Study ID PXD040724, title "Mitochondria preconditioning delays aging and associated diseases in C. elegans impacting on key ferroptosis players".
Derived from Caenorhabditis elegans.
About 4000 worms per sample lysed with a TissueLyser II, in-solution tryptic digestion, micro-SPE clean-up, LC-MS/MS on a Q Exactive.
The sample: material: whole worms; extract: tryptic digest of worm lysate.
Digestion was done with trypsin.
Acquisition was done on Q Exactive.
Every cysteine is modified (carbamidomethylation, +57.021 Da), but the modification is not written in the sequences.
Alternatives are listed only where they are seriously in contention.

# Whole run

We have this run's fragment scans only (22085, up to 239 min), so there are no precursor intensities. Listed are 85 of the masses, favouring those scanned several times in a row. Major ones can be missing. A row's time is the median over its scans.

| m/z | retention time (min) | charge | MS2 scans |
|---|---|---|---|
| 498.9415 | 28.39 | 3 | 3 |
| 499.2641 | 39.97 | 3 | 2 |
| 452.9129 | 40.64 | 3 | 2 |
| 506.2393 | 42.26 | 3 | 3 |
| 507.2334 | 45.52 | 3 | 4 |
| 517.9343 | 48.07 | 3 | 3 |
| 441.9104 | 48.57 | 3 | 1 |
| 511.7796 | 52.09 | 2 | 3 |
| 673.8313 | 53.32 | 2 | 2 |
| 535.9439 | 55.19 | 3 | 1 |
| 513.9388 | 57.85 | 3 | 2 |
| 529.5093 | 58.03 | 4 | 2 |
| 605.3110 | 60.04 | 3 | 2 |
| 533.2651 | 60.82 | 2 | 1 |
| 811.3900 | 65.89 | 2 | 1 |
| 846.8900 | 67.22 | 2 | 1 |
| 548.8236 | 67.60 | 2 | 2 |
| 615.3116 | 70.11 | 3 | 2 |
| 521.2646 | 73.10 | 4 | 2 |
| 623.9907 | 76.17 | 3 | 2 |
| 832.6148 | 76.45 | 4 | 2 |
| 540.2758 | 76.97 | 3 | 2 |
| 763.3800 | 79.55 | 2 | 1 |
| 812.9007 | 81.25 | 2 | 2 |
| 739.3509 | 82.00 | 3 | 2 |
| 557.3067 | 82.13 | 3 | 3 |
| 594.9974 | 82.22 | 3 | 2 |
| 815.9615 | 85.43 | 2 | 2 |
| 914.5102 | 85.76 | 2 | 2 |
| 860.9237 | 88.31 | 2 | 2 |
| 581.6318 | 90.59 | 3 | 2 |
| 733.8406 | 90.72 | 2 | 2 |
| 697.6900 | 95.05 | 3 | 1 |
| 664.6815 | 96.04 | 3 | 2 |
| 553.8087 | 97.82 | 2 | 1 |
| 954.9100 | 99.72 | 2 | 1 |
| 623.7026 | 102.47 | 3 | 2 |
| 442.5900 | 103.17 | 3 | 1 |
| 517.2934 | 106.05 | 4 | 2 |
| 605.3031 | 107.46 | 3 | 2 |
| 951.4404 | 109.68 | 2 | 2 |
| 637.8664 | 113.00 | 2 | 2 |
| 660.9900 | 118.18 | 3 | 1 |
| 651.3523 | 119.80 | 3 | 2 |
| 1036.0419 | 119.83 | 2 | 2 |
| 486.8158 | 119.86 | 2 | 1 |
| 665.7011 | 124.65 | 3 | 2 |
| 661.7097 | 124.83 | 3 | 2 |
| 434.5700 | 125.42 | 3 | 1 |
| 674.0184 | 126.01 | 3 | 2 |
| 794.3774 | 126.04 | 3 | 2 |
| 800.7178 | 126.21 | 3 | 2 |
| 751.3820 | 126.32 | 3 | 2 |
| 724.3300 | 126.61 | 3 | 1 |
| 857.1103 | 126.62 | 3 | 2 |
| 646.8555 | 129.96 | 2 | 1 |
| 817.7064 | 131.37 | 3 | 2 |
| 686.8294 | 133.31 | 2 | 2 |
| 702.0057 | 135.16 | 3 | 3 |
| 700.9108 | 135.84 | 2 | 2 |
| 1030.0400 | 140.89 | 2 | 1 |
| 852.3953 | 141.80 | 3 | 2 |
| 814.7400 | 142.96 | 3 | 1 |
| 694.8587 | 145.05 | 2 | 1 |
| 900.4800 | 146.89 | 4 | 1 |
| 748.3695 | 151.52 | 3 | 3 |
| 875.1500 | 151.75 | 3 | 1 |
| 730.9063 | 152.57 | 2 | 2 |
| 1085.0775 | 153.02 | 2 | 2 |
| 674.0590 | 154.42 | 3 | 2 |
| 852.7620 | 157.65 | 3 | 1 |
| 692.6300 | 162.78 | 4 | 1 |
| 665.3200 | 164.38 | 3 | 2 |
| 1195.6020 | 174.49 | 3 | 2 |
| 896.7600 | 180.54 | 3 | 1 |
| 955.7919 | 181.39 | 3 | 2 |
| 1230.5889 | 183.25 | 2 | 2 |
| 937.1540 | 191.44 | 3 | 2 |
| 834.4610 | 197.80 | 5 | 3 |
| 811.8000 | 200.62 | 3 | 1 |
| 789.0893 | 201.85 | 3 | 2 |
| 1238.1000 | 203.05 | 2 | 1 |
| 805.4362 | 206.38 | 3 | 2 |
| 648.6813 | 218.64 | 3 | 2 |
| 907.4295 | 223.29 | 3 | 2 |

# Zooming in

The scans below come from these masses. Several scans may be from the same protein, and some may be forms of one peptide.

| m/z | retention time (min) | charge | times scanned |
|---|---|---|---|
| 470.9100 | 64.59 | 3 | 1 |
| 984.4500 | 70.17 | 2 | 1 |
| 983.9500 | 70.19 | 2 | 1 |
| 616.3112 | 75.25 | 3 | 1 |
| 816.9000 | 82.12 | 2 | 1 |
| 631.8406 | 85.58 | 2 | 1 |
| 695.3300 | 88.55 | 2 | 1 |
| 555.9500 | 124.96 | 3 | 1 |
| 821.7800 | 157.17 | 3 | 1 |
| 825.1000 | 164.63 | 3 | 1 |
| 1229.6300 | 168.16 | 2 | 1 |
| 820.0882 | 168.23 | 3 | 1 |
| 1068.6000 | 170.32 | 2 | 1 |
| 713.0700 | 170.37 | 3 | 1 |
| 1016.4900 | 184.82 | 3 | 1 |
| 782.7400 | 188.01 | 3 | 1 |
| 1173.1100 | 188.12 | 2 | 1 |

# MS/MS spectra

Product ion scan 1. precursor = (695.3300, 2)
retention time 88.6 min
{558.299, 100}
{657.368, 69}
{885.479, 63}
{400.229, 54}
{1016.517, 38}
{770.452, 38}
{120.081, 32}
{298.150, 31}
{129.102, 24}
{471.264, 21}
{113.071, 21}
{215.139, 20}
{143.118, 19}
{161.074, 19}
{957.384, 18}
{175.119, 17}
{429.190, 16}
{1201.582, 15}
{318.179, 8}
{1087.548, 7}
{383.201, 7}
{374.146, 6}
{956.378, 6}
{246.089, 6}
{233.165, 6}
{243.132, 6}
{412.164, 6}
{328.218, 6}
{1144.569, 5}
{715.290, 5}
Peak annotations:
a2 161.07
y1 175.12
b3 246.09
b5 374.15
y4-NH3 383.20
y4 400.23
y5 471.26
y6 558.30
y7 657.37
b8-H2O 715.29
y8 770.45
y9 885.48
y10 1016.52
y11 1087.55
y12 1144.57
y13 1201.58
Call: GMGGAMDLVSAPGAR
P(correct): 90%
Source protein: Probable succinyl-CoA:3-ketoacid coenzyme A transferase, mitochondrial (C05C10.3, Q09450)

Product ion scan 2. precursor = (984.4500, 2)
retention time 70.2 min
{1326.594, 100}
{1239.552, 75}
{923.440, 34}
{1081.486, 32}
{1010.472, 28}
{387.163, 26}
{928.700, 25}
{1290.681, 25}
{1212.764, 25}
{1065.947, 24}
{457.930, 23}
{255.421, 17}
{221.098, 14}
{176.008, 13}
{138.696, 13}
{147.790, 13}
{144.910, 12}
Peak annotations:
y9 923.44
y10 1010.47
y11 1081.49
y13 1239.55
y14 1326.59
Call: FSSTFASSAASASTDAETTK selected as M+1
P(correct): 90%
Source protein: SH3 domain-containing protein (cdap-2, Q6A573)

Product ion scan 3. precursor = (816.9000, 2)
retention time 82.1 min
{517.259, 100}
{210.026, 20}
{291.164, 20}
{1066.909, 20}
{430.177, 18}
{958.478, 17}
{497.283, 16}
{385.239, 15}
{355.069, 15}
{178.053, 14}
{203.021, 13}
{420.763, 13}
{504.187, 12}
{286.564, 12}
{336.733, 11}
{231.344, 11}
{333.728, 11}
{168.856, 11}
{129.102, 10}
Peak annotations:
y1-H2O 129.10
y3 291.16
b5-H2O 430.18
y5 517.26
y9 958.48
Call: SGATMVQVNIDPESGK
P(correct): 60%
Source protein: Methanethiol oxidase (semo-1, Q9XXF9), if the peptide is right

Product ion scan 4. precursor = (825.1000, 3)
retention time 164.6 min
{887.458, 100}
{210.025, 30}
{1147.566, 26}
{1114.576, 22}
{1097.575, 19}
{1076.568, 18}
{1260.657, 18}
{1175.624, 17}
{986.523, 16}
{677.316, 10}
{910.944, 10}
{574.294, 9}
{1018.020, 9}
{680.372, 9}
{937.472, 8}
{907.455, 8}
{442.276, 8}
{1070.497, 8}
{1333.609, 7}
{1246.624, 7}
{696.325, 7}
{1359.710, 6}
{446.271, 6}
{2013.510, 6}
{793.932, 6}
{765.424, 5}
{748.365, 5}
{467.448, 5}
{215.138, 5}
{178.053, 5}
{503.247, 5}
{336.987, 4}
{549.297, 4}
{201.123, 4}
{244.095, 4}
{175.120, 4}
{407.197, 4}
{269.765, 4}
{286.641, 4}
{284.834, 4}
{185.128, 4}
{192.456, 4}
Peak annotations:
y1 175.12
b4 446.27
b10²⁺ 574.29
y7 677.32
b12²⁺ 680.37
b14²⁺ 793.93
y9 887.46
y10 986.52
y11-NH3 1097.58
y11 1114.58
b10 1147.57
b11 1260.66
b12 1359.71
Call: KGLFPDNFVELVQVPLGTESGAR
P(correct): 90%
Source protein: SH3 domain-containing protein (cdap-2, Q6A573)

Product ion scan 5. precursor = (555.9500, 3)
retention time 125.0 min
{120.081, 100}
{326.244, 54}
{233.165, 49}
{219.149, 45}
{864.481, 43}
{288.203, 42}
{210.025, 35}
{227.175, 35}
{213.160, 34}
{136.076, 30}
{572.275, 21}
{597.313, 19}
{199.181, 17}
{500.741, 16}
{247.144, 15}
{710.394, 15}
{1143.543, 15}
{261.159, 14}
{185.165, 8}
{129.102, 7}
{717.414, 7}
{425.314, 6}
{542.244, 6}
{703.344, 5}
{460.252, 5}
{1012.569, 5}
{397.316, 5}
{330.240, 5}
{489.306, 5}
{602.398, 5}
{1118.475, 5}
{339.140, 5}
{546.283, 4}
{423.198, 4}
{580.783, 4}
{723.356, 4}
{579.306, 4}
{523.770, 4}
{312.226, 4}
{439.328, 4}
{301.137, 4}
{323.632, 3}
Peak annotations:
imm(F) 120.08
imm(Y) 136.08
a2 233.17
b2 261.16
y2 288.20
internal LHGD 423.20
y4 460.25
y9²⁺ 572.28
y5-H2O 579.31
y5 597.31
y11²⁺ 703.34
y6 710.39
y9 1143.54
Call: FLYVSCWLHGDIR
P(correct): 90%
Source protein: Methanethiol oxidase (semo-1, Q9XXF9)

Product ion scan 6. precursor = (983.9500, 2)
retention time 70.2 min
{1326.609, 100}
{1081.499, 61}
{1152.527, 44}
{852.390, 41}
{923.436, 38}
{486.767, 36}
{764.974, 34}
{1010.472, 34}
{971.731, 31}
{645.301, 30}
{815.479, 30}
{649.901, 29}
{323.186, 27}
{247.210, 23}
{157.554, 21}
Peak annotations:
y8 852.39
y9 923.44
y10 1010.47
y11 1081.50
y12 1152.53
y14 1326.61
Call: FSSTFASSAASASTDAETTK
P(correct): 90%
Source protein: SH3 domain-containing protein (cdap-2, Q6A573)

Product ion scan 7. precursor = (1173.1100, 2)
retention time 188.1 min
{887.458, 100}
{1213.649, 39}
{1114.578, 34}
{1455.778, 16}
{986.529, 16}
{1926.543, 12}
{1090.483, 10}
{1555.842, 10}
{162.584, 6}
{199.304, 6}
Compared with scan 4, the neutral mass is about 128.07 Da lighter. Recurring here: that scan's y9, y10 and y11.
Peak annotations:
y9 887.46
y10 986.53
y11 1114.58
y12 1213.65
y14 1455.78
b14 1555.84
Call: GLFPDNFVELVQVPLGTESGAR
P(correct): 90%
Source protein: SH3 domain-containing protein (cdap-2, Q6A573)

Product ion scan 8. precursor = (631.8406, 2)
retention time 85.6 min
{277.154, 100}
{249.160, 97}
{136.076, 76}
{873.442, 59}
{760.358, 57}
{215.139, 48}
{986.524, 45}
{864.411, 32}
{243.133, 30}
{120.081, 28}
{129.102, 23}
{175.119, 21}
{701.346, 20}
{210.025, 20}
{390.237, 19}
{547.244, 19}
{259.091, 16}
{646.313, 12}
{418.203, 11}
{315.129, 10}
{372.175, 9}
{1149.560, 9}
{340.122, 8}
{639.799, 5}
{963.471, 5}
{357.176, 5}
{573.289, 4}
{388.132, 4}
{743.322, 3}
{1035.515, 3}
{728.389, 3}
Peak annotations:
imm(Y) 136.08
y1 175.12
a2 249.16
b2 277.15
b3 390.24
y3 418.20
y4 547.24
y5 646.31
y6 760.36
y7 873.44
y8 986.52
Call: IYIINVENER
P(correct): 99%
Source protein: Methanethiol oxidase (semo-1, Q9XXF9)
Probable second peptide in the scan: IEEELGADAVYAGHNFR, 3+, precursor 630.97. Ions: b2 243.13, b3 372.18, y4 573.29, y6 701.35, y7 864.41, y8 963.47

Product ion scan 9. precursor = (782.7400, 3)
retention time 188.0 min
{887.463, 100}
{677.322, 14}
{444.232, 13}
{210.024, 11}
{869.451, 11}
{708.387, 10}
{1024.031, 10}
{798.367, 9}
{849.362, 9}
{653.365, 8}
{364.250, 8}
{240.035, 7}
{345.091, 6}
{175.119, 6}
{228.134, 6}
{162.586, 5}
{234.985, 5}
Peak annotations:
y1 175.12
internal VQ 228.13
y9²⁺ 444.23
y7 677.32
y9-H2O 869.45
y9 887.46
Call: GLFPDNFVELVQVPLGTESGAR selected as M+1
P(correct): 35%
Other candidates: GLFPDN[+0.9840]FVELVQVPLGTESGAR, probability 20%; GLFPDNFVELVQ[+0.9840]VPLGTESGAR, probability 5%
Either deamidation, or the instrument picked a heavier isotope.
Source protein: SH3 domain-containing protein (cdap-2, Q6A573), if the peptide is right

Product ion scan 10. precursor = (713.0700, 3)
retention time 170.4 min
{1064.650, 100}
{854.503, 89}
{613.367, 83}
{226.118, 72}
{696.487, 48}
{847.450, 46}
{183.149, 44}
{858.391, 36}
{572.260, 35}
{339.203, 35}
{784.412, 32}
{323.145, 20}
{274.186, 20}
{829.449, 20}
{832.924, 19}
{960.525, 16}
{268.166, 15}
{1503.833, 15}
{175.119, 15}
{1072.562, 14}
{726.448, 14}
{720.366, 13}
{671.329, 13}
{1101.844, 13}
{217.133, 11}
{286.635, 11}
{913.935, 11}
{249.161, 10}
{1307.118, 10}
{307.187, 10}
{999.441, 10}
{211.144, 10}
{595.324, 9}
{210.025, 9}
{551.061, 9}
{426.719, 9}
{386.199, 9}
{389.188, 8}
Peak annotations:
y1 175.12
internal LP-CO 183.15
internal LP 211.14
internal PQ 226.12
a2 249.16
internal PLG 268.17
y2 274.19
y5²⁺ 307.19
internal LPQ 339.20
y3-NH3 386.20
y5 613.37
y6 726.45
b7-H2O 829.45
b7 847.45
y8 854.50
y10 1064.65
b9 1072.56
Call: YLQTIDLPQPLGALPLEVR selected as M+1
P(correct): 85%
Source protein: Methanethiol oxidase (semo-1, Q9XXF9)

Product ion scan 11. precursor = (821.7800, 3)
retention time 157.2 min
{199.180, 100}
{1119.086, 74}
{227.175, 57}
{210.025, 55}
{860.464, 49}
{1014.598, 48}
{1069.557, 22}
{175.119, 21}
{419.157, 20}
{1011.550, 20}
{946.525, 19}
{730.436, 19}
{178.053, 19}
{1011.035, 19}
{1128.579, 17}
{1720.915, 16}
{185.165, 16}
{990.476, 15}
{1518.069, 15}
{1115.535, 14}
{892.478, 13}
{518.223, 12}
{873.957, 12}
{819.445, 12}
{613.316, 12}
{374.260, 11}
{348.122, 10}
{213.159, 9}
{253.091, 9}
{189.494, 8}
Peak annotations:
y1 175.12
a2 199.18
b2 227.18
internal TDM 348.12
internal TDMA 419.16
y6 730.44
y15²⁺ 860.46
y18²⁺ 1011.04
y9 1014.60
y20²⁺ 1119.09
Call: IITDMAVFDVDTKNGLTLIEVR
P(correct): 90%
Source protein: Probable succinyl-CoA:3-ketoacid coenzyme A transferase, mitochondrial (C05C10.3, Q09450)

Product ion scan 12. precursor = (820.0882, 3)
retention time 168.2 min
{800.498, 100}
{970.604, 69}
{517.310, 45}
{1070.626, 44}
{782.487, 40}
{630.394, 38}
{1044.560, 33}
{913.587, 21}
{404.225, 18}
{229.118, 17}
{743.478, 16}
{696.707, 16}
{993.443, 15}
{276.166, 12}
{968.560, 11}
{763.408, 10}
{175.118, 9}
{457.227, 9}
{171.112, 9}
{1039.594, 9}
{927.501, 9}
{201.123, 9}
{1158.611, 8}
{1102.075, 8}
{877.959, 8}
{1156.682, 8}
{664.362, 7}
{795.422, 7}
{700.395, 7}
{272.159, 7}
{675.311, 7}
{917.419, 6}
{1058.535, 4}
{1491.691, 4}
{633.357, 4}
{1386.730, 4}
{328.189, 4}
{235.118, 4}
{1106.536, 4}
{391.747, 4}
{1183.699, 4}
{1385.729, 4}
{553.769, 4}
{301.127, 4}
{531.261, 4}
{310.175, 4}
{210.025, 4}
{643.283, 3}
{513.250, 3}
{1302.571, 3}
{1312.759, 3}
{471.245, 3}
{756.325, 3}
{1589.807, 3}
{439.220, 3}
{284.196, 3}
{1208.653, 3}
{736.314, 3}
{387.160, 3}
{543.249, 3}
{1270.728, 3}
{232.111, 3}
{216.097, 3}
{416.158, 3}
Peak annotations:
b2 171.11
y1 175.12
b3 272.16
y2 276.17
internal LGL 284.20
internal NW 301.13
internal SNNA 387.16
y7-H2O²⁺ 391.75
y3 404.23
internal DNW 416.16
b5-H2O 513.25
y4 517.31
b5 531.26
y5 630.39
y6 743.48
y7-H2O 782.49
y7 800.50
y8 913.59
b9 917.42
y9 970.60
y10 1156.68
y11 1270.73
b13 1302.57
Call: GLTCVSNNAGVDNWGLGLLLQTR
P(correct): 99%
Source protein: Probable succinyl-CoA:3-ketoacid coenzyme A transferase, mitochondrial (C05C10.3, Q09450)

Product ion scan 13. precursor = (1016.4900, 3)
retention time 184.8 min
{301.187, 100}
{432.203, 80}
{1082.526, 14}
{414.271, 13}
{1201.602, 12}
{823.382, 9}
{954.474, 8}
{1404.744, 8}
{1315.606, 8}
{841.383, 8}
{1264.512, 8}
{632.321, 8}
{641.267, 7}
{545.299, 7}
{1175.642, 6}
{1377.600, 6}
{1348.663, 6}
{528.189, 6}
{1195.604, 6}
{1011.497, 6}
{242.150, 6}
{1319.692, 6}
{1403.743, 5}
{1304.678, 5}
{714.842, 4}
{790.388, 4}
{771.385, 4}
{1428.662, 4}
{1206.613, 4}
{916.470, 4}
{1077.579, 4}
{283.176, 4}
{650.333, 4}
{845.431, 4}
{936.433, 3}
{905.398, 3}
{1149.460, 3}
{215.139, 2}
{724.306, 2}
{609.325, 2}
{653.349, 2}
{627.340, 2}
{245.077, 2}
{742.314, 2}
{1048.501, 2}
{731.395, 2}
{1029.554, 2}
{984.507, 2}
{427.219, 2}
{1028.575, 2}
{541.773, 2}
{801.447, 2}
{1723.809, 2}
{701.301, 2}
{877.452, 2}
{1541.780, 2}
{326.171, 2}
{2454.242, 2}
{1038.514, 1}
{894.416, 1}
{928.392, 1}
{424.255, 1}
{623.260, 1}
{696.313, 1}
Peak annotations:
internal IT 215.14
internal LQ 242.15
y3-H2O 283.18
y3 301.19
y4 414.27
b5 528.19
b11²⁺ 541.77
b6-H2O 623.26
b6 641.27
b7-H2O 724.31
y6 731.40
b7 742.31
b8-H2O 823.38
b8 841.38
y7 845.43
y8 916.47
b9 954.47
b10 1011.50
y9 1029.55
b11 1082.53
b12 1195.60
y11 1201.60
y12 1348.66
y15 1723.81
Call: GSHMDITVLGALQCSQFGDLANWMIPGK selected as M+1
P(correct): 90%
Other candidates: GSHMDITVLGALQ[+0.9840]CSQFGDLANWMIPGK, probability 5%
Either deamidation, or the instrument picked a heavier isotope.
Source protein: Probable succinyl-CoA:3-ketoacid coenzyme A transferase, mitochondrial (C05C10.3, Q09450)

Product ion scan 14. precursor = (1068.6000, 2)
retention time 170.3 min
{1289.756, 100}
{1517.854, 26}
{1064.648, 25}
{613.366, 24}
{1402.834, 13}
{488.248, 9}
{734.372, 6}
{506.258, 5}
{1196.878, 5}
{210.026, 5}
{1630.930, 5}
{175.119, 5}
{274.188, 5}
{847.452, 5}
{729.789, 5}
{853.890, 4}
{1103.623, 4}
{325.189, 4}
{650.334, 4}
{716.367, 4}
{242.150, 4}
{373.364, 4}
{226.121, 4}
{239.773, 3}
Peak annotations:
y1 175.12
internal LQ 242.15
y2 274.19
b4-H2O 488.25
b4 506.26
y5 613.37
b6-H2O 716.37
b6 734.37
b7 847.45
y10 1064.65
y12 1289.76
y13 1402.83
y14 1517.85
y15 1630.93
Call: YLQTIDLPQPLGALPLEVR
P(correct): 90%
Source protein: Methanethiol oxidase (semo-1, Q9XXF9)

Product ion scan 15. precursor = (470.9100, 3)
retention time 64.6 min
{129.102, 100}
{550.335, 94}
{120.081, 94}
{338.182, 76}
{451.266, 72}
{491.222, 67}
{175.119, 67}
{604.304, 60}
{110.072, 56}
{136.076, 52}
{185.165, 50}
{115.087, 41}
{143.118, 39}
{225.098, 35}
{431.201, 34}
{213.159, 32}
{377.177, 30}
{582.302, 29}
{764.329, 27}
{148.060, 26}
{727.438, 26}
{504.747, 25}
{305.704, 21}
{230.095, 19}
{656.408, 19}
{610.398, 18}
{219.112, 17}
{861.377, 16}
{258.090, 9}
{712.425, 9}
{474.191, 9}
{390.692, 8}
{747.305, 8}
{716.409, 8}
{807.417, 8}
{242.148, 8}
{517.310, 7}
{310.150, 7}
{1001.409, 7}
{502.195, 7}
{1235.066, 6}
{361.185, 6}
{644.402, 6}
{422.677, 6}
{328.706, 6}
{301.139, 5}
Peak annotations:
imm(H) 110.07
y1 175.12
internal IV-CO 185.17
internal IV 213.16
b2 225.10
internal PC-CO 230.10
internal PC 258.09
b3 338.18
y3 377.18
y7²⁺ 431.20
b4 451.27
y4-NH3 474.19
y4 491.22
b5 550.34
y5 604.30
y6-NH3 747.31
y6 764.33
b7 807.42
Call: SHLIVPCLNSDR
P(correct): 99%
Source protein: Methanethiol oxidase (semo-1, Q9XXF9)

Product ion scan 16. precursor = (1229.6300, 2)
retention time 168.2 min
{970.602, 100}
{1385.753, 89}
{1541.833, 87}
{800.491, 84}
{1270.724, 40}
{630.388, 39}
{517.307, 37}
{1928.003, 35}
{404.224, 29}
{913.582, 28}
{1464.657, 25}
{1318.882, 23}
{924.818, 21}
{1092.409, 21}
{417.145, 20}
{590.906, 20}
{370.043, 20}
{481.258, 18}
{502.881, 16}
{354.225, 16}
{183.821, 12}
Same neutral mass as scan 12, at another charge and at about the same time. Recurring here: scan 12's y3, y4, y5, y7, y8, y9 and y11.
Peak annotations:
y3 404.22
y4 517.31
y5 630.39
y7 800.49
y8 913.58
y9 970.60
y11 1270.72
y12 1385.75
y14 1541.83
y18 1928.00
Call: GLTCVSNNAGVDNWGLGLLLQTR
P(correct): 90%
Source protein: Probable succinyl-CoA:3-ketoacid coenzyme A transferase, mitochondrial (C05C10.3, Q09450)

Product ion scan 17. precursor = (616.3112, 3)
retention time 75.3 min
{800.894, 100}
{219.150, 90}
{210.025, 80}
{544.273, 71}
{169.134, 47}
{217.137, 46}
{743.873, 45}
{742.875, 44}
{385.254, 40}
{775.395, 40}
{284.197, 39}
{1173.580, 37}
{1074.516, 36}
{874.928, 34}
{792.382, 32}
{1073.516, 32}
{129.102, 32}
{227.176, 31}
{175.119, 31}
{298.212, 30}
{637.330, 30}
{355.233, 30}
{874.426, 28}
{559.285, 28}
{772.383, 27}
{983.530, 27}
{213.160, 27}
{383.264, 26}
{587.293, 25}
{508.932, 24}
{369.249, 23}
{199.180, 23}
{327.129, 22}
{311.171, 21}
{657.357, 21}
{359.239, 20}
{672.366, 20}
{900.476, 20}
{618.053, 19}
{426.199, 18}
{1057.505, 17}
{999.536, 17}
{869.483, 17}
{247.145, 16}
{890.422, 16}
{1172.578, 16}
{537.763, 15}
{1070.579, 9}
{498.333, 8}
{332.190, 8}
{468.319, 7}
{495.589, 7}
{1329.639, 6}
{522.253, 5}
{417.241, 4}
Peak annotations:
y1-H2O 129.10
a2 219.15
b2 247.15
internal PDN 327.13
y3 332.19
y5 544.27
y6 657.36
y14²⁺ 743.87
y7 772.38
y15-NH3²⁺ 792.38
y15²⁺ 800.89
y16²⁺ 874.43
y16²⁺ iso1 874.93
y8 900.48
y9 999.54
y10 1070.58
Call: VFNSAEEAVKDIPDNAK
P(correct): 99%
Source protein: Probable succinyl-CoA:3-ketoacid coenzyme A transferase, mitochondrial (C05C10.3, Q09450)

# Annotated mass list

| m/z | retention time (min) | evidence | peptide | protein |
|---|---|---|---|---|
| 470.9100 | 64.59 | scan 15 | SHLIVPCLNSDR | semo-1 |
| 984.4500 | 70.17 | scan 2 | FSSTFASSAASASTDAETTK selected as M+1 | cdap-2 |
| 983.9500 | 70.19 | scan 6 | FSSTFASSAASASTDAETTK | cdap-2 |
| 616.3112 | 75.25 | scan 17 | VFNSAEEAVKDIPDNAK | C05C10.3 |
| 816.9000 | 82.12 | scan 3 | SGATMVQVNIDPESGK (uncertain) | semo-1, if the peptide is right |
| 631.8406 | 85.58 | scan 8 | IYIINVENER | semo-1 |
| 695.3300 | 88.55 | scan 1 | GMGGAMDLVSAPGAR | C05C10.3 |
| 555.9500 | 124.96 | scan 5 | FLYVSCWLHGDIR | semo-1 |
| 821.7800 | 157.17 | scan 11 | IITDMAVFDVDTKNGLTLIEVR | C05C10.3 |
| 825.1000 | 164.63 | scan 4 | KGLFPDNFVELVQVPLGTESGAR | cdap-2 |
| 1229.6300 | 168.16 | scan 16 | GLTCVSNNAGVDNWGLGLLLQTR | C05C10.3 |
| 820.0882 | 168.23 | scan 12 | GLTCVSNNAGVDNWGLGLLLQTR | C05C10.3 |
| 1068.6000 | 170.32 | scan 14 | YLQTIDLPQPLGALPLEVR | semo-1 |
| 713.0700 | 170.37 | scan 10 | YLQTIDLPQPLGALPLEVR selected as M+1 | semo-1 |
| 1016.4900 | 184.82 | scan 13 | GSHMDITVLGALQCSQFGDLANWMIPGK selected as M+1 | C05C10.3 |
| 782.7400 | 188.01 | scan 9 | GLFPDNFVELVQVPLGTESGAR selected as M+1 (only a guess) | cdap-2, if the peptide is right |
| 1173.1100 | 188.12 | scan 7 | GLFPDNFVELVQVPLGTESGAR | cdap-2 |

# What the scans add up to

- Scans 1, 11, 12, 13, 16 and 17: 5 peptides of Probable succinyl-CoA:3-ketoacid coenzyme A transferase, mitochondrial (C05C10.3, Q09450). These scans cover residues 39-55, 81-103, 389-416, 420-434 and 467-488 of its 521 residues.
- Scans 2, 4, 6 and 7: 3 peptides of SH3 domain-containing protein (cdap-2, Q6A573). These scans cover residues 171-190 and 239-261 of its 551 residues. Scan 9 may belong here too.
- Scans 5, 8, 10, 14 and 15: 4 peptides of Methanethiol oxidase (semo-1, Q9XXF9). These scans cover residues 92-113, 236-254 and 323-335 of its 471 residues. Scan 3 may belong here too.